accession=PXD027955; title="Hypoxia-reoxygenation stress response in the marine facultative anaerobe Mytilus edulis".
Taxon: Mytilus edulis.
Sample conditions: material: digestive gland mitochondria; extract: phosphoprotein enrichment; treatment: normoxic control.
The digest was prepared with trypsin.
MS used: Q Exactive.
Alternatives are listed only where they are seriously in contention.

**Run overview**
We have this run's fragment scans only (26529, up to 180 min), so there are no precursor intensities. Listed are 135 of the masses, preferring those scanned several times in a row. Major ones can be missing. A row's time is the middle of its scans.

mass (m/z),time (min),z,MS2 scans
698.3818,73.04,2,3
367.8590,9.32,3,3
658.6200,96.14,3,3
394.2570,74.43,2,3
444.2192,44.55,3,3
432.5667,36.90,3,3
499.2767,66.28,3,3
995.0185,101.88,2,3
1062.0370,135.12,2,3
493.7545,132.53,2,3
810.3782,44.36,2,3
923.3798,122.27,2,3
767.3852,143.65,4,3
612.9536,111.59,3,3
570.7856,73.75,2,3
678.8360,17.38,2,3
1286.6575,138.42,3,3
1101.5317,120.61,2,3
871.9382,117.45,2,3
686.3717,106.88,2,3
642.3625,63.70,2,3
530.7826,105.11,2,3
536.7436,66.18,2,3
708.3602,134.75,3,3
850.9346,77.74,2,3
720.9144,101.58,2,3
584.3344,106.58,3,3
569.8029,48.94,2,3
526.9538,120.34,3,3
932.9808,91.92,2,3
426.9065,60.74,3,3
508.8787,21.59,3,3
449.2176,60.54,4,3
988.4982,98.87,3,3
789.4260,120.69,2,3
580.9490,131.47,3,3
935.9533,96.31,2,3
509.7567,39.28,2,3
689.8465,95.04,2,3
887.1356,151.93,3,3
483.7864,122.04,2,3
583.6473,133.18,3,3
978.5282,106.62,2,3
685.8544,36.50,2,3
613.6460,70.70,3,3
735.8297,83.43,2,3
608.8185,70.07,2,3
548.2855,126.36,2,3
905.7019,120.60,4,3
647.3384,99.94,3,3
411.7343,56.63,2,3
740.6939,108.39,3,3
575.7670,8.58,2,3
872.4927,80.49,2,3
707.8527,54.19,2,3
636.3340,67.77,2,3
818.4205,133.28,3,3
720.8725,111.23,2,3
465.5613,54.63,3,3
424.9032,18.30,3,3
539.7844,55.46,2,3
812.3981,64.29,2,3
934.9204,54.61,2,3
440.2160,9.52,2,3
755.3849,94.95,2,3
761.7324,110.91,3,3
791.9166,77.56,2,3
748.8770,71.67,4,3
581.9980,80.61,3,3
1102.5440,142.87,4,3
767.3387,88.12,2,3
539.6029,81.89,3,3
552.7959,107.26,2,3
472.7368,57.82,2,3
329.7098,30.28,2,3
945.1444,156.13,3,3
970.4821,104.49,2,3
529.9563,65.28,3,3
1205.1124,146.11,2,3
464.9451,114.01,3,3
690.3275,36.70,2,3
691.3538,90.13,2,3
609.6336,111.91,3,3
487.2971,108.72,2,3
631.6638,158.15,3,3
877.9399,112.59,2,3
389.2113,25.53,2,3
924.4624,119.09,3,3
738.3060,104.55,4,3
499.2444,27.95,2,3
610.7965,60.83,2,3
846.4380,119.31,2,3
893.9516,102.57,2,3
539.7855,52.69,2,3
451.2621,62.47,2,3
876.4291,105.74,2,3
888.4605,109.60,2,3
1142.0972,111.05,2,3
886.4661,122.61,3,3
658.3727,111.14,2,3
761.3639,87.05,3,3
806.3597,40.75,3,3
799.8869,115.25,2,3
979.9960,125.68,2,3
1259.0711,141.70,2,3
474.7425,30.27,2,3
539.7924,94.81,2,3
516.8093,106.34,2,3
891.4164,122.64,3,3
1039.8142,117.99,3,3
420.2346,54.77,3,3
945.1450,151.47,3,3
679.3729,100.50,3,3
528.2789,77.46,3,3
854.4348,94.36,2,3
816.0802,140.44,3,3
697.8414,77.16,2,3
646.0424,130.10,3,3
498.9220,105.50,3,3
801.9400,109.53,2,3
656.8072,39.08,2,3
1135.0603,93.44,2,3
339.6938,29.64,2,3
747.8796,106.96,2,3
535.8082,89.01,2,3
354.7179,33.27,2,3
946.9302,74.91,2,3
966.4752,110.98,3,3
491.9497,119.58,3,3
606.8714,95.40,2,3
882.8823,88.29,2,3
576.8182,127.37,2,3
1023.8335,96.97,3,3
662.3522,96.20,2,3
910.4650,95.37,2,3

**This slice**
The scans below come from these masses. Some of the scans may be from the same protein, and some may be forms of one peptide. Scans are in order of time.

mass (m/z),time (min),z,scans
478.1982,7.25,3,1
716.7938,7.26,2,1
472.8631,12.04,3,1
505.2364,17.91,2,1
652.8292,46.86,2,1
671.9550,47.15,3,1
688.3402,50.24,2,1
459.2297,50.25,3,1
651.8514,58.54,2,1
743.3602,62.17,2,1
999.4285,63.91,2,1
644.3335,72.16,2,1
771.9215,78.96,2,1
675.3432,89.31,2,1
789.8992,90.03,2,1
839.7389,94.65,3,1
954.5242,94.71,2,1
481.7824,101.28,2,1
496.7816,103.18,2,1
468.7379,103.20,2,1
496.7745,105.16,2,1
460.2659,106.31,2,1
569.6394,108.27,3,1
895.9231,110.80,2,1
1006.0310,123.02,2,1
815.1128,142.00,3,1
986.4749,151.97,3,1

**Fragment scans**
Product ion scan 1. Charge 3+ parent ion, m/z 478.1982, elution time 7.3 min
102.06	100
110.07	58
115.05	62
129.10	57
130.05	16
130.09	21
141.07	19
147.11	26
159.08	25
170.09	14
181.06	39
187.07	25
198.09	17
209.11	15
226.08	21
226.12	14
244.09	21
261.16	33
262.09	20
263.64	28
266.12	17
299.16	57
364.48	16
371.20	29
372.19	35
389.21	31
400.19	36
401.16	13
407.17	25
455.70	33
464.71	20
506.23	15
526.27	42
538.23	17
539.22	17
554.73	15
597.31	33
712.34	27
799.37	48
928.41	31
Fragment assignments:
102.06	imm E
110.07	imm H
115.05	b2
129.10	y1-H2O
130.09	y1-NH3
147.11	y1
159.08	internal-GE-CO
187.07	internal-GE
226.08	b3-H2O
244.09	b3
261.16	y2
262.09	internal-NM[Oxidation]
263.64	y4++
266.12	internal-HQ
299.16	y5++
371.20	y3-H2O
372.19	y3-NH3
389.21	y3
400.19	y7++
455.70	y8-H2O++
464.71	y8++
506.23	y9-CH4SO++
526.27	y4
538.23	y9++
597.31	y5
712.34	y6
799.37	y7
928.41	y8
What it could be: {"GGENM[Oxidation]ESDAHQNK": "99%"}
Source protein: TMED2 (MEDL_67900, A0A8S3VIF2)

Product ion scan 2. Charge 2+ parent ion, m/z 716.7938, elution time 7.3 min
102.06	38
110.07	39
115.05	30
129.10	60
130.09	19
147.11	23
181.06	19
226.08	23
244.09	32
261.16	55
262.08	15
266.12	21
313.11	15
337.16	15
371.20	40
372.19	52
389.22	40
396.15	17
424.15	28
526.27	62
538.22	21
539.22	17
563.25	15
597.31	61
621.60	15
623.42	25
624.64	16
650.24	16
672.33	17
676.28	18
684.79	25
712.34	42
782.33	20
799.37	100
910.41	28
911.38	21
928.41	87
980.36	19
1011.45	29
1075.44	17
Same neutral mass as scan 1, in a different charge state and at about the same time. Recurring here: scan 1's y2, y3, y4, y5, y6, y7, y8 and y9++.
Fragment assignments:
102.06	imm E
110.07	imm H
115.05	b2
129.10	y1-H2O
130.09	y1-NH3
147.11	y1
226.08	b3-H2O
244.09	b3
261.16	y2
262.08	internal-NM[Oxidation]
266.12	internal-HQ
337.16	internal-AHQ
371.20	y3-H2O
372.19	y3-NH3
389.22	y3
526.27	y4
538.22	y9++
597.31	y5
684.79	precursor-CH4SO++
712.34	y6
782.33	y7-NH3
799.37	y7
910.41	y8-H2O
911.38	y8-NH3
928.41	y8
980.36	b10-CH4SO
1011.45	y9-CH4SO
1075.44	y9
What it could be: {"GGENM[Oxidation]ESDAHQNK": "99%"}
Source protein: TMED2 (MEDL_67900, A0A8S3VIF2)

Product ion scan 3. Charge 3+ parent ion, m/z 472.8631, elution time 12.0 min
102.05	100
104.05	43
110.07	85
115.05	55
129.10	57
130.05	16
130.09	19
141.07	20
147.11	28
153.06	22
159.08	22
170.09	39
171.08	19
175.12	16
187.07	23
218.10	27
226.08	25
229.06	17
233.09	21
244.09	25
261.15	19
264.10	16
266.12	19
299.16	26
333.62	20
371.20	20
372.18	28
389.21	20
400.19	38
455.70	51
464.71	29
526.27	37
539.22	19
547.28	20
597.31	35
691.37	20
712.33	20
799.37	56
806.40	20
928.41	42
Relative to scan 1, the neutral mass is about 16.01 Da lighter. Shared peaks include that scan's y4, y5, y5++, y6, y7, y7++, y8 and y8++.
Fragment assignments:
102.05	imm E
104.05	imm M
110.07	imm H
115.05	b2
129.10	y1-H2O
130.09	y1-NH3
147.11	y1
159.08	internal-GE-CO
187.07	internal-GE
226.08	b3-H2O
244.09	b3
261.15	y2
266.12	internal-HQ
299.16	y5++
371.20	y3-H2O
372.18	y3-NH3
389.21	y3
400.19	y7++
455.70	y8-H2O++
464.71	y8++
526.27	y4
597.31	y5
712.33	y6
799.37	y7
928.41	y8
What it could be: {"GGENMESDAHQNK": "99%"}
Source protein: TMED2 (MEDL_67900, A0A8S3VIF2)

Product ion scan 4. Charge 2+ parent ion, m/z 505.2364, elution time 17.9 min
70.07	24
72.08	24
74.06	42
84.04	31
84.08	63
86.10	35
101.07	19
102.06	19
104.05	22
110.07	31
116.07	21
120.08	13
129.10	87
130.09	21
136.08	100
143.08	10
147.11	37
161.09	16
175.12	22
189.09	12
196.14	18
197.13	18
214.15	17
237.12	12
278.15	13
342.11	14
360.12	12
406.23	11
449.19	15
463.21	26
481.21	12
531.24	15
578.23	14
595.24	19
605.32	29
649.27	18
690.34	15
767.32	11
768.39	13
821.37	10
Fragment assignments:
72.08	imm V
74.06	imm T
84.04	imm Q-NH3
84.08	imm K-NH3
101.07	imm Q
104.05	imm M
129.10	y1-H2O
130.09	y1-NH3
147.11	y1
161.09	a2
189.09	b2
690.34	y6
821.37	y7
What it could be: {"STMDSVQNK": "90%"}
Source protein: Tetraspanin (MEDL_52424, A0A8S3U9B8)

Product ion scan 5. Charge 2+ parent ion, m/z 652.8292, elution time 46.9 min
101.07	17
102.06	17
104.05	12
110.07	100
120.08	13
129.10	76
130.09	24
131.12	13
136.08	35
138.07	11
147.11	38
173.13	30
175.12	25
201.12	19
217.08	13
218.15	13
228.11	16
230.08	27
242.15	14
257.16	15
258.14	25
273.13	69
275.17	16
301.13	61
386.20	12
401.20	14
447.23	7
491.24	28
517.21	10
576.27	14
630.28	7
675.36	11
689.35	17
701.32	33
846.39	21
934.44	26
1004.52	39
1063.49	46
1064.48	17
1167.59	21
Fragment assignments:
101.07	imm Q
102.06	imm E
110.07	imm H
129.10	y1-H2O
130.09	y1-NH3
136.08	imm Y
147.11	y1
173.13	internal-IS-CO
201.12	internal-IS
217.08	internal-TD
257.16	y2-H2O
258.14	y2-NH3
273.13	a2
275.17	y2
301.13	b2
386.20	y3-H2O
401.20	internal-TDLA
491.24	y4
630.28	b5
675.36	y6
701.32	b6
1004.52	y9
1167.59	y10
What it could be: {"HYTDLAISEQK": "99%"}
Source protein: Uncharacterized protein (MEDL_38276, A0A8S3STW2)

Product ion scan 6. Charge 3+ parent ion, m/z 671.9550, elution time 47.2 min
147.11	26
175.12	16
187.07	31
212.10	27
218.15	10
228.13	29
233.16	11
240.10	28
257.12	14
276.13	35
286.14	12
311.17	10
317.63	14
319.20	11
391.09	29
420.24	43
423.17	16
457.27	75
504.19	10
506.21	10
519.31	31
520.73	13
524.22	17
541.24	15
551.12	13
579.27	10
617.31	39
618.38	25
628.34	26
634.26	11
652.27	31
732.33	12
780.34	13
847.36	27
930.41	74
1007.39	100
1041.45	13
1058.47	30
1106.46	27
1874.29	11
Fragment assignments:
147.11	y1
212.10	internal-PN
228.13	internal-QV
257.12	internal-QQ
276.13	b2
311.17	internal-PNV
391.09	internal-C[Carbamidomethyl]DD
423.17	b3
457.27	y4
504.19	y8++
506.21	b4-H2O
524.22	b4
551.12	internal-C[Carbamidomethyl]DDC[Carbamidomethyl]
617.31	y5
634.26	b5-H2O
652.27	b5
732.33	y6
780.34	b6
847.36	y7
1007.39	y8
1106.46	y9
What it could be: {"FQM[Oxidation]TQQQVC[Carbamidomethyl]DDC[Carbamidomethyl]PNVK": "99%"}
Source protein: DNAJB11 (MEDL_48135, A0A8S3TPG5)

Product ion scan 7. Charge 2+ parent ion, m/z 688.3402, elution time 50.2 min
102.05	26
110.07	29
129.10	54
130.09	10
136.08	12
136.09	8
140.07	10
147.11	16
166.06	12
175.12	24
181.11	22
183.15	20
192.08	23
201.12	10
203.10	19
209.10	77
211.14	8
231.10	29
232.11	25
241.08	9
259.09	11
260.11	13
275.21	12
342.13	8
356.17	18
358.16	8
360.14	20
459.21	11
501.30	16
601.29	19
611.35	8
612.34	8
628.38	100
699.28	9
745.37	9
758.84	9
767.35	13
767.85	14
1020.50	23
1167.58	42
Fragment assignments:
110.07	imm H
136.08	imm Y
175.12	y1
181.11	a2
183.15	internal-PL-CO
209.10	b2
211.14	internal-PL
356.17	b3
611.35	y5-NH3
628.38	y5
1020.50	y8
1167.58	y9
What it could be: {"AHFNYDPLKDR": "90%"}
Source protein: MAGUK p55 subfamily member 6,MAGUK p55 subfamily member 2 (MEDL_13447, A0A8S3QQ05)

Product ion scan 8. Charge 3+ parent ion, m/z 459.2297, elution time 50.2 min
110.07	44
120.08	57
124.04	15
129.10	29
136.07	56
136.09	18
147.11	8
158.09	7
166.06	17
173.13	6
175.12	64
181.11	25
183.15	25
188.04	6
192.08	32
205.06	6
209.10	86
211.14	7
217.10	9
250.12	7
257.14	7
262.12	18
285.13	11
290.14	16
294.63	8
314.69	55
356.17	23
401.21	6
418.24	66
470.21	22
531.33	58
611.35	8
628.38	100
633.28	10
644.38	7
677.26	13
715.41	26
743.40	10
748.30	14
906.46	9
The same neutral mass as scan 7, at another charge and at about the same time. Shared peaks include scan 7's b2, b3, y1 and y5.
Fragment assignments:
110.07	imm H
120.08	imm F
136.07	imm Y
158.09	y1-NH3
175.12	y1
181.11	a2
183.15	internal-PL-CO
209.10	b2
211.14	internal-PL
257.14	internal-HF-CO
262.12	internal-FN
285.13	internal-HF
290.14	y2
314.69	y5++
356.17	b3
401.21	y3-NH3
418.24	y3
470.21	b4
531.33	y4
611.35	y5-NH3
628.38	y5
633.28	b5
743.40	y6
748.30	b6
906.46	y7
What it could be: {"AHFNYDPLKDR": "99%"}
Source protein: MAGUK p55 subfamily member 6,MAGUK p55 subfamily member 2 (MEDL_13447, A0A8S3QQ05)

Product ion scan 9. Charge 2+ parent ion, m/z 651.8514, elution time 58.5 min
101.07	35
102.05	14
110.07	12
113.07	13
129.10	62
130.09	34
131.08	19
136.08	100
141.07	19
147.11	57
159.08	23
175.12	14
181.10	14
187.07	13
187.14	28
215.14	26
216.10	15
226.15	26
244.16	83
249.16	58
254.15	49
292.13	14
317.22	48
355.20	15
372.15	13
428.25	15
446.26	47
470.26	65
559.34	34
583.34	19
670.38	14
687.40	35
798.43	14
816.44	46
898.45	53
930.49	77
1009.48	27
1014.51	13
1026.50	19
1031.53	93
Fragment assignments:
101.07	imm Q
102.05	imm E
129.10	y1-H2O
130.09	y1-NH3
131.08	a2
141.07	b2-H2O
147.11	y1
159.08	b2
187.07	internal-EG
187.14	internal-TL-CO
215.14	internal-TL
216.10	internal-TN
244.16	a3
254.15	b3-H2O
317.22	y3
355.20	b4-H2O
372.15	internal-NEQ
428.25	y4-H2O
446.26	y4
559.34	y5
670.38	y6-NH3
687.40	y6
798.43	y7-H2O
816.44	y7
930.49	y8
1014.51	y9-NH3
1031.53	y9
What it could be: {"GTLTNEQIEGIK": "99%"}
Source protein: DNAJB11 (MEDL_48135, A0A8S3TPG5)

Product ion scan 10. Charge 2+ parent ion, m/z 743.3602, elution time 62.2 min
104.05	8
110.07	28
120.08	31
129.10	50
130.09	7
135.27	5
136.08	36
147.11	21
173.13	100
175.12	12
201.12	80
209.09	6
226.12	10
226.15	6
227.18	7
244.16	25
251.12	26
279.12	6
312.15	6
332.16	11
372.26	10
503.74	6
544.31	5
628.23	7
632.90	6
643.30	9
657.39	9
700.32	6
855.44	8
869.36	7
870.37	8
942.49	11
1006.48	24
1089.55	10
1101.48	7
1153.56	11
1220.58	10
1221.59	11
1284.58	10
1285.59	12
Fragment assignments:
104.05	imm M
120.08	imm F
129.10	y1-H2O
130.09	y1-NH3
147.11	y1
173.13	a2
201.12	b2
226.15	y2-H2O
244.16	y2
251.12	internal-MF-CO
279.12	internal-MF
332.16	b3
372.26	y3
503.74	y9++
544.31	y5
657.39	y6
942.49	y9-CH4SO
1006.48	y9
1089.55	y10-CH4SO
1153.56	y10
1284.58	y11
1285.59	y11 isotope
What it could be: {"TVMFSM[Oxidation]DLGDKPK at M+1": "99%"}
Source protein: TMED2 (MEDL_67900, A0A8S3VIF2)

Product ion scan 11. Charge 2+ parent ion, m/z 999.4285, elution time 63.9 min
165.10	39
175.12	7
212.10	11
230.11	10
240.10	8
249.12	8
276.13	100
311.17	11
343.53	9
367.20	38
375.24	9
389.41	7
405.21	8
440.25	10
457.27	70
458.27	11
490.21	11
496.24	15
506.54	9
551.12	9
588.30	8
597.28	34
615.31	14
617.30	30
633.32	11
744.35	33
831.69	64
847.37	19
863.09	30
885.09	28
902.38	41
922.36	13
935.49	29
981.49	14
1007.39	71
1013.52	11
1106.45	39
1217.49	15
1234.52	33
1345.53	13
Relative to scan 6, this peptide measures about 16.00 Da lighter. Shared peaks include that scan's b2, y4, y5, y7, y8 and y9.
Fragment assignments:
212.10	internal-PN
230.11	internal-TQ
276.13	b2
311.17	internal-PNV
440.25	y4-NH3
457.27	y4
490.21	b4-H2O
551.12	internal-C[Carbamidomethyl]DDC[Carbamidomethyl]
617.30	y5
847.37	y7
1007.39	y8
1106.45	y9
1217.49	y10-NH3
1234.52	y10
1345.53	y11-NH3
What it could be: {"FQMTQQQVC[Carbamidomethyl]DDC[Carbamidomethyl]PNVK": "90%"}
Source protein: DNAJB11 (MEDL_48135, A0A8S3TPG5)

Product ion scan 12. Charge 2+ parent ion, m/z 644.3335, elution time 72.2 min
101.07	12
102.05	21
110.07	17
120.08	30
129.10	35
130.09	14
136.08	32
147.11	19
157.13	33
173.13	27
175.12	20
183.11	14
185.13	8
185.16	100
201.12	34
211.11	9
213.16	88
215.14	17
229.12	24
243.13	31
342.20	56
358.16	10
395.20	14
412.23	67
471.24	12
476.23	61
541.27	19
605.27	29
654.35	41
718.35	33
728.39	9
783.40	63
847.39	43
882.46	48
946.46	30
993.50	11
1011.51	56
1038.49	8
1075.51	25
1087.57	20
Fragment assignments:
102.05	imm E
175.12	y1
185.16	a2
213.16	b2
342.20	b3
358.16	internal-EVE
412.23	y4-CH4SO
471.24	internal-LEVE
476.23	y4
541.27	y5-CH4SO
605.27	y5
654.35	y6-CH4SO
718.35	y6
783.40	y7-CH4SO
847.39	y7
882.46	y8-CH4SO
946.46	y8
1011.51	y9-CH4SO
1075.51	y9
What it could be: {"VLEVEIEPGM[Oxidation]R": "99%"}
Source protein: DNAJB11 (MEDL_48135, A0A8S3TPG5)

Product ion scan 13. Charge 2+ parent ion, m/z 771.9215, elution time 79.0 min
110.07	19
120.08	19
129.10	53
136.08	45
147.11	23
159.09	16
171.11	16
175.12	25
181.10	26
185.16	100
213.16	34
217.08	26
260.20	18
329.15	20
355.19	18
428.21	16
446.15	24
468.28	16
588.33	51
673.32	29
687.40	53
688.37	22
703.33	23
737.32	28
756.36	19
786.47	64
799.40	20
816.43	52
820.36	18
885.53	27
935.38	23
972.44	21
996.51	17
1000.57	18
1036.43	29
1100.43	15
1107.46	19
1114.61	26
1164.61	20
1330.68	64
Fragment assignments: nothing assigned
What it could be: no peptide assigned

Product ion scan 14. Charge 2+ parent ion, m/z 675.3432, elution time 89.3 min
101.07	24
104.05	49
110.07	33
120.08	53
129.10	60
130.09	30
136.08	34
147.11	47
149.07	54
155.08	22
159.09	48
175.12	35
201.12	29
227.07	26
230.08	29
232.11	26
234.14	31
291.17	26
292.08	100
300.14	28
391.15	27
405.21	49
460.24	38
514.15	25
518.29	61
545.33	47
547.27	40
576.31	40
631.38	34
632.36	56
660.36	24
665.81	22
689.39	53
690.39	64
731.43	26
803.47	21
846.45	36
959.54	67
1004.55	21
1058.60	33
Fragment assignments:
104.05	imm M
129.10	y1-H2O
130.09	y1-NH3
147.11	y1
292.08	b2
391.15	b3
545.33	y5
632.36	y6
731.43	y7
846.45	y8
959.54	y9
1058.60	y10
What it could be: {"MC[Carbamidomethyl]VLDVSPTSLK": "99%"}
Source protein: MAGUK p55 subfamily member 6,MAGUK p55 subfamily member 2 (MEDL_13447, A0A8S3QQ05)
Likely interfering peptide: QDGDDWILNGSK, charge 2, m/z 674.31; its peaks: y2 234.14, y3 291.17, y4 405.21, y5 518.29, y6 631.38

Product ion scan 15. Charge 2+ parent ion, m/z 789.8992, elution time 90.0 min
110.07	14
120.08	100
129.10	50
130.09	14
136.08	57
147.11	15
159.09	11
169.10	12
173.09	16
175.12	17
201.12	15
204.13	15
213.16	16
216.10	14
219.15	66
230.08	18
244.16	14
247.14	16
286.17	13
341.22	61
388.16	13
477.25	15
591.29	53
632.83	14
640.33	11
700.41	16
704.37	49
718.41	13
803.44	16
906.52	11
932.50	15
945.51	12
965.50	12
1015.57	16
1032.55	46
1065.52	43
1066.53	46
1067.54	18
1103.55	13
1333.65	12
Fragment assignments:
120.08	imm F
129.10	y1-H2O
130.09	y1-NH3
147.11	y1
173.09	internal-AT
204.13	y2
213.16	internal-VI
219.15	a2
230.08	internal-DN
247.14	b2
341.22	internal-QVI
388.16	internal-INC[Carbamidomethyl]
477.25	y4
591.29	y5
704.37	y6
803.44	y7
1032.55	y9
What it could be: {"FVDNATQVINC[Carbamidomethyl]IGK": "99%"}
Source protein: Androglobin (MEDL_27869, A0A8S3S486)

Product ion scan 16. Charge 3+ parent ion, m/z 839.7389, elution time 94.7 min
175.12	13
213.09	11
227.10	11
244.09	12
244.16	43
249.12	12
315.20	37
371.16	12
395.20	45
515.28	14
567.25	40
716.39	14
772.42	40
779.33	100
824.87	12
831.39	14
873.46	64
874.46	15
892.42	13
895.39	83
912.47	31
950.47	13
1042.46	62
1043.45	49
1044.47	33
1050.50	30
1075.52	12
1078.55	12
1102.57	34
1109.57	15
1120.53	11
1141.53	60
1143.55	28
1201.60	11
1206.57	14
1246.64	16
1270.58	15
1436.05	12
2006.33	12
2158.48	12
Fragment assignments: nothing assigned
What it could be: not identified

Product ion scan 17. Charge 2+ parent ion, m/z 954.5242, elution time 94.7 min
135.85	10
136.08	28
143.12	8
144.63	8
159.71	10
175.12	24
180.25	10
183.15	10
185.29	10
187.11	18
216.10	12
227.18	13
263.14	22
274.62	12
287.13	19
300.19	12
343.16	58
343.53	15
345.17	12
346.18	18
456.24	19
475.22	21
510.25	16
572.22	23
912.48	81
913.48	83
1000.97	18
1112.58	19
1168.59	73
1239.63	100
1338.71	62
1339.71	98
Fragment assignments:
175.12	y1
227.18	b2
343.16	internal-LND
346.18	y3
456.24	b4
475.22	y4
912.48	y8
913.48	y8 isotope
1168.59	y11
1239.63	y12
1338.71	y13
1339.71	y13 isotope
What it could be: {"ILNDIVAGAQPQLVEGNR at M+1": "99%"}
Source protein: TRAPPC8 (MEDL_2856, A0A8S3PUG0)

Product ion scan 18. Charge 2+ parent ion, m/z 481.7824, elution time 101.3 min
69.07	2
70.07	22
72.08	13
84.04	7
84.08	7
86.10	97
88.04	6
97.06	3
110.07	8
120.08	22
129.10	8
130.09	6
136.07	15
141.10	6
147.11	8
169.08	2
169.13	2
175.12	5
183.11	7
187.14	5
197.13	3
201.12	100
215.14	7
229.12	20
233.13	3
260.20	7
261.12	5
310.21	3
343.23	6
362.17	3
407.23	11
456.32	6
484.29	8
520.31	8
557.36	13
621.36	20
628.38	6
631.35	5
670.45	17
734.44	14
Fragment assignments:
84.08	imm K-NH3
86.10	imm L/I
88.04	a1
129.10	y1-H2O
130.09	y1-NH3
147.11	y1
187.14	internal-LT-CO
197.13	internal-LT-H2O
201.12	a2
215.14	internal-LT
229.12	b2
233.13	internal-IM[Oxidation]-CO
260.20	y2
261.12	internal-IM[Oxidation]
343.23	y3-CH4SO
362.17	internal-TIM[Oxidation]
407.23	y3
456.32	y4-CH4SO
520.31	y4
557.36	y5-CH4SO
621.36	y5
670.45	y6-CH4SO
734.44	y6
What it could be: {"DLLTIM[Oxidation]LK": "99%"}
Source protein: CAPNN (MEDL_14116, A0A8S3QR75)

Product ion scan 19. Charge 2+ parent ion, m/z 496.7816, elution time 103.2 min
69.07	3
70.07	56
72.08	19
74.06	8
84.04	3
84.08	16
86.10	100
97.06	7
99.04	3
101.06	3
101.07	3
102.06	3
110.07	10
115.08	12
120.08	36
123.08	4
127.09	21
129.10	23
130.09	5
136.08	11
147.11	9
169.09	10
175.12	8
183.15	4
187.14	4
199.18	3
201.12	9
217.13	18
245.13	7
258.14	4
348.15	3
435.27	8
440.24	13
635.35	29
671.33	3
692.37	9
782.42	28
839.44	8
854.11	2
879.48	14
Fragment assignments:
70.07	imm P
86.10	imm L/I
120.08	imm F
136.08	imm Y
175.12	y1
183.15	a2
201.12	internal-SI
217.13	internal-PF-CO
245.13	internal-PF
440.24	y7++
635.35	y5
782.42	y6
879.48	y7
What it could be: {"IPFYSIPR": "60%"}
Source protein: Uncharacterized protein (MEDL_25412, A0A8S3RP92), if the peptide is right

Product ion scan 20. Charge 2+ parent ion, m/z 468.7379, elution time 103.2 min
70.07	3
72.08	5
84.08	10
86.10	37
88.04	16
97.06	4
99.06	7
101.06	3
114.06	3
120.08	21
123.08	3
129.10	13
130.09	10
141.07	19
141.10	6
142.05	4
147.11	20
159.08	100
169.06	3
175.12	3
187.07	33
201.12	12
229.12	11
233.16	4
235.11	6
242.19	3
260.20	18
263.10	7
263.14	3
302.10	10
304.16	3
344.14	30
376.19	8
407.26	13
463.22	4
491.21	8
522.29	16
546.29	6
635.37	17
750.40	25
Fragment assignments:
84.08	imm K-NH3
86.10	imm L/I
88.04	a1
120.08	imm F
129.10	y1-H2O
130.09	y1-NH3
147.11	y1
159.08	a2
169.06	b2-H2O
187.07	b2
201.12	internal-DL-CO
229.12	internal-DL
235.11	internal-DF-CO
242.19	y2-H2O
260.20	y2
263.10	internal-DF
302.10	b3
344.14	internal-DLD
376.19	internal-LDF
407.26	y3
491.21	internal-DLDF
522.29	y4
635.37	y5
750.40	y6
What it could be: {"DADLDFLK": "99%"}
Source protein: MAGUK p55 subfamily member 6,MAGUK p55 subfamily member 2 (MEDL_13447, A0A8S3QQ05)

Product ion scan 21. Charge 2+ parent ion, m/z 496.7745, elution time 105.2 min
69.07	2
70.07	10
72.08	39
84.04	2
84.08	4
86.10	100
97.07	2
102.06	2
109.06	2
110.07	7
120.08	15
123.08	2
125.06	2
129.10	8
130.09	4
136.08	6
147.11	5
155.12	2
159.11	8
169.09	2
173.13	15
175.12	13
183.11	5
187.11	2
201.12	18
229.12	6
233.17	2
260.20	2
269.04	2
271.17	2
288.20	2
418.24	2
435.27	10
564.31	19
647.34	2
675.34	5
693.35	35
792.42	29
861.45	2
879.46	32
Fragment assignments:
72.08	imm V
84.04	imm E-H2O
86.10	imm L/I
102.06	imm E
120.08	imm F
159.11	internal-SV-CO
173.13	a2
175.12	y1
183.11	b2-H2O
187.11	internal-SV
201.12	b2
229.12	internal-VE
271.17	y2-NH3
288.20	y2
418.24	y3-NH3
435.27	y3
564.31	y4
675.34	y5-H2O
693.35	y5
792.42	y6
861.45	y7-H2O
879.46	y7
What it could be: {"LSVEEFLR": "99%"}
Source protein: Amine oxidase (MEDL_11802, A0A8S3QPK8)

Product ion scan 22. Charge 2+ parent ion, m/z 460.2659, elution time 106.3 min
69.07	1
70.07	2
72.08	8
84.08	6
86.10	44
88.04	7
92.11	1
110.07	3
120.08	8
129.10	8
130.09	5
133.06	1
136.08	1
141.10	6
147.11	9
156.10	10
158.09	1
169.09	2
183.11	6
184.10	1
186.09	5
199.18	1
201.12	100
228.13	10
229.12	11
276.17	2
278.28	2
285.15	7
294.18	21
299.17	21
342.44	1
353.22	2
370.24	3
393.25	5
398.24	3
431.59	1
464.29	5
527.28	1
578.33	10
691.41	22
Fragment assignments:
72.08	imm V
84.08	imm K-NH3
86.10	imm L/I
88.04	a1
120.08	imm F
129.10	y1-H2O
130.09	y1-NH3
147.11	y1
158.09	internal-NA-CO
186.09	internal-NA
201.12	a2
228.13	internal-LN
229.12	b2
276.17	y2-H2O
285.15	internal-NAV
294.18	y2
299.17	internal-LNA
393.25	y3
398.24	internal-LNAV
464.29	y4
527.28	b5
578.33	y5
691.41	y6
What it could be: {"DILNAVFK": "99%"}
Source protein: CAPNN (MEDL_14116, A0A8S3QR75)

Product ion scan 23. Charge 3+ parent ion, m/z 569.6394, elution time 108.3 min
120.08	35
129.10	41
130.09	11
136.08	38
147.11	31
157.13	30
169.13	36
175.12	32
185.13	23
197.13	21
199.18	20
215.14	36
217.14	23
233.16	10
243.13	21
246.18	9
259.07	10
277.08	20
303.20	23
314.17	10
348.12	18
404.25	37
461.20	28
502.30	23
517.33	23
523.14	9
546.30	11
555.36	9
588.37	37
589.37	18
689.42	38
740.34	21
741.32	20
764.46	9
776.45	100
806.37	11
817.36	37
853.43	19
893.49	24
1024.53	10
Fragment assignments:
129.10	y1-H2O
130.09	y1-NH3
147.11	y1
157.13	a2
185.13	b2
197.13	internal-LT-H2O
215.14	internal-LT
243.13	internal-EL
246.18	y2
259.07	internal-EM[Oxidation]-H2O
277.08	internal-EM[Oxidation]
303.20	y3
314.17	b3
348.12	internal-AEM[Oxidation]
404.25	y4
461.20	b4
517.33	y5
588.37	y6
689.42	y7
776.45	y8
What it could be: {"LAEM[Oxidation]INELSTALTGVK at M+1": "98%"}
Source protein: TMED2 (MEDL_67900, A0A8S3VIF2)

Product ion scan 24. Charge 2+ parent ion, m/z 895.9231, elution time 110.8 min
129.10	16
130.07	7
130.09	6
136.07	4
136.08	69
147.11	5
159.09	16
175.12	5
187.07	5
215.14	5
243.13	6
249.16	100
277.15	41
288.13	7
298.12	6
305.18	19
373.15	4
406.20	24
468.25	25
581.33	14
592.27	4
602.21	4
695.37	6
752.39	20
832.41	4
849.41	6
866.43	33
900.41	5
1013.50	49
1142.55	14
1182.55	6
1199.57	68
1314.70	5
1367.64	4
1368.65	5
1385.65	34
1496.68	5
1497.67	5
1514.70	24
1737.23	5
Fragment assignments:
129.10	y1-H2O
130.09	y1-NH3
136.08	imm Y
147.11	y1
159.09	imm W
187.07	internal-GE
215.14	internal-IE-CO
243.13	internal-IE
249.16	a2
277.15	b2
305.18	y3
373.15	internal-EWG
406.20	b3
468.25	y4
581.33	y5
592.27	b4
695.37	y6
752.39	y7
849.41	y8-NH3
866.43	y8
1013.50	y9
1142.55	y10
1182.55	y11-NH3
1199.57	y11
1367.64	y12-H2O
1368.65	y12-H2O isotope
1385.65	y12
1496.68	y13-H2O
1497.67	y13-NH3
1514.70	y13
What it could be: {"YIEWGEFNGNLYGTK": "99%"}
Source protein: MAGUK p55 subfamily member 6,MAGUK p55 subfamily member 2 (MEDL_13447, A0A8S3QQ05)

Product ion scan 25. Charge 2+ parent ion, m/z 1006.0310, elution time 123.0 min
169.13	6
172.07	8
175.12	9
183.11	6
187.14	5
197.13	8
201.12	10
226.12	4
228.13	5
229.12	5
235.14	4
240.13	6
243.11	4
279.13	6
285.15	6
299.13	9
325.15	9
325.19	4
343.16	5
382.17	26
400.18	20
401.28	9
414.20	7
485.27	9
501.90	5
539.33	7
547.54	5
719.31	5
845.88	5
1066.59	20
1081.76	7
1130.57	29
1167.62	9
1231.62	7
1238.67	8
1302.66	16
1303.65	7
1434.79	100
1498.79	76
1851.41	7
Fragment assignments:
169.13	internal-PV-CO
172.07	internal-NG
175.12	y1
197.13	internal-PV
201.12	a2
229.12	b2
285.15	internal-NGI
325.15	b3-H2O
343.16	b3
382.17	b4-H2O
400.18	b4
401.28	y3
1066.59	y9-CH4SO
1130.57	y9
1231.62	y10
1238.67	y11-CH4SO
1302.66	y11
1434.79	y13-CH4SO
1498.79	y13
What it could be: {"EVNGIPVATPEQLM[Oxidation]DIIR": "99%"}
Source protein: MAGUK p55 subfamily member 6,MAGUK p55 subfamily member 2 (MEDL_13447, A0A8S3QQ05)

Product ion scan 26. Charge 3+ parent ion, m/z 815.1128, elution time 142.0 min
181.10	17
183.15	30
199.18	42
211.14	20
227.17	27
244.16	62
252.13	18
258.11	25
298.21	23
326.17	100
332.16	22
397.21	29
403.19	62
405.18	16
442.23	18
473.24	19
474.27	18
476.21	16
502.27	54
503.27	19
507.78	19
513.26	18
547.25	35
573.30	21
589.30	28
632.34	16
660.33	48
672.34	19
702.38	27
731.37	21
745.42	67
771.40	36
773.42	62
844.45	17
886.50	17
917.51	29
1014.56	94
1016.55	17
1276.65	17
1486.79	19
Fragment assignments:
199.18	a2
227.17	b2
244.16	y2
258.11	internal-ADA
298.21	b3
326.17	internal-PID
332.16	internal-PAY
397.21	internal-APID
403.19	internal-APAY
405.18	internal-AFAD
473.24	internal-PIDF
502.27	internal-PAYAV
507.78	y10++
702.38	b7
745.42	y7
773.42	b8
886.50	b9
917.51	y9
1014.56	y10
1276.65	y12
1486.79	y14
What it could be: {"IIAFADAAIAPIDFPTAPAYAVPK": "90%"}
Source protein: acetyl-CoA C-acetyltransferase (MEDL_23607, A0A8S3RLH2)

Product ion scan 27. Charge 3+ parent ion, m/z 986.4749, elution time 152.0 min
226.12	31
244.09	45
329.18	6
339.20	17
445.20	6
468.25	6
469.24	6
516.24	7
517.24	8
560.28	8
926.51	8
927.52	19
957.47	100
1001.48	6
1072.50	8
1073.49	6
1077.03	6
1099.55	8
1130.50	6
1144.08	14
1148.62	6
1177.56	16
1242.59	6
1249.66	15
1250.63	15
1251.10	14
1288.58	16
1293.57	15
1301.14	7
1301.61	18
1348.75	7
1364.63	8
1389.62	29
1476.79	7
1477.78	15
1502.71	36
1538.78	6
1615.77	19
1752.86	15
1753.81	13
Fragment assignments:
244.09	b3
560.28	y4
957.47	y7
1072.50	y8
1288.58	y10
1301.14	y22++
1389.62	y11
1502.71	y12
1615.77	y13
1752.86	y14
What it could be: {"DAGLTFSDGDILHILTSEDPNWWQAR": "90%"}
Source protein: MAGUK p55 subfamily member 6,MAGUK p55 subfamily member 2 (MEDL_13447, A0A8S3QQ05)

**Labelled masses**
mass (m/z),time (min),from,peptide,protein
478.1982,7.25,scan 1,GGENM[Oxidation]ESDAHQNK,TMED2 (A0A8S3VIF2)
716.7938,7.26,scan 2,GGENM[Oxidation]ESDAHQNK,TMED2 (A0A8S3VIF2)
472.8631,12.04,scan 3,GGENMESDAHQNK,TMED2 (A0A8S3VIF2)
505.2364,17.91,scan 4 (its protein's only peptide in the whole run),STMDSVQNK,Tetraspanin (A0A8S3U9B8) (rests on one peptide)
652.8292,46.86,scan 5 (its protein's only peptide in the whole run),HYTDLAISEQK,Uncharacterized protein (A0A8S3STW2) (rests on one peptide)
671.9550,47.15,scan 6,FQM[Oxidation]TQQQVC[Carbamidomethyl]DDC[Carbamidomethyl]PNVK,DNAJB11 (A0A8S3TPG5)
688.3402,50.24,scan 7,AHFNYDPLKDR,"MAGUK p55 subfamily member 6,MAGUK p55 subfamily member 2 (A0A8S3QQ05)"
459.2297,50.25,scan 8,AHFNYDPLKDR,"MAGUK p55 subfamily member 6,MAGUK p55 subfamily member 2 (A0A8S3QQ05)"
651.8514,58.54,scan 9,GTLTNEQIEGIK,DNAJB11 (A0A8S3TPG5)
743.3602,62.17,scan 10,TVMFSM[Oxidation]DLGDKPK at M+1,TMED2 (A0A8S3VIF2)
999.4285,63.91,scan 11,FQMTQQQVC[Carbamidomethyl]DDC[Carbamidomethyl]PNVK,DNAJB11 (A0A8S3TPG5)
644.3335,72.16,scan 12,VLEVEIEPGM[Oxidation]R,DNAJB11 (A0A8S3TPG5)
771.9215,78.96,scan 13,unlabelled,-
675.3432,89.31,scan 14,MC[Carbamidomethyl]VLDVSPTSLK,"MAGUK p55 subfamily member 6,MAGUK p55 subfamily member 2 (A0A8S3QQ05)"
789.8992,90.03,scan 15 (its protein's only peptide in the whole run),FVDNATQVINC[Carbamidomethyl]IGK,Androglobin (A0A8S3S486) (rests on one peptide)
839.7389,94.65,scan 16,unlabelled,-
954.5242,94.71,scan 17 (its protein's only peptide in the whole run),ILNDIVAGAQPQLVEGNR at M+1,TRAPPC8 (A0A8S3PUG0) (rests on one peptide)
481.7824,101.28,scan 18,DLLTIM[Oxidation]LK,CAPNN (A0A8S3QR75)
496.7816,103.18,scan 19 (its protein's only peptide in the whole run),IPFYSIPR (uncertain),"Uncharacterized protein (A0A8S3RP92), if the peptide is right (rests on one peptide)"
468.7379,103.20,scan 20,DADLDFLK,"MAGUK p55 subfamily member 6,MAGUK p55 subfamily member 2 (A0A8S3QQ05)"
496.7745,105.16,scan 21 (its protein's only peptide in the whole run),LSVEEFLR,Amine oxidase (A0A8S3QPK8) (rests on one peptide)
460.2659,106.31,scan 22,DILNAVFK,CAPNN (A0A8S3QR75)
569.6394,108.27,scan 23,LAEM[Oxidation]INELSTALTGVK at M+1,TMED2 (A0A8S3VIF2)
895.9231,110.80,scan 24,YIEWGEFNGNLYGTK,"MAGUK p55 subfamily member 6,MAGUK p55 subfamily member 2 (A0A8S3QQ05)"
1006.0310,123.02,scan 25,EVNGIPVATPEQLM[Oxidation]DIIR,"MAGUK p55 subfamily member 6,MAGUK p55 subfamily member 2 (A0A8S3QQ05)"
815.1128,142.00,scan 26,IIAFADAAIAPIDFPTAPAYAVPK,acetyl-CoA C-acetyltransferase (A0A8S3RLH2)
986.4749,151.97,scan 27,DAGLTFSDGDILHILTSEDPNWWQAR,"MAGUK p55 subfamily member 6,MAGUK p55 subfamily member 2 (A0A8S3QQ05)"

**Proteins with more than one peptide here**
- Scans 1, 2, 3, 10 and 23: 3 peptides of TMED2 (MEDL_67900, A0A8S3VIF2). These scans cover residues 108-149 of its 205 residues.
- Scans 6, 9, 11 and 12: 3 peptides of DNAJB11 (MEDL_48135, A0A8S3TPG5). These scans cover residues 186-201, 208-218 and 330-341 of its 362 residues.
- Scans 7, 8, 14, 20, 24, 25 and 27: 6 peptides of MAGUK p55 subfamily member 6,MAGUK p55 subfamily member 2 (MEDL_13447, A0A8S3QQ05). These scans cover residues 34-41, 194-211, 238-248, 254-279, 423-437 and 450-461 of its 569 residues.
- Scans 18 and 22: 2 peptides of CAPNN (MEDL_14116, A0A8S3QR75). These scans cover residues 138-145 and 509-516 of its 653 residues.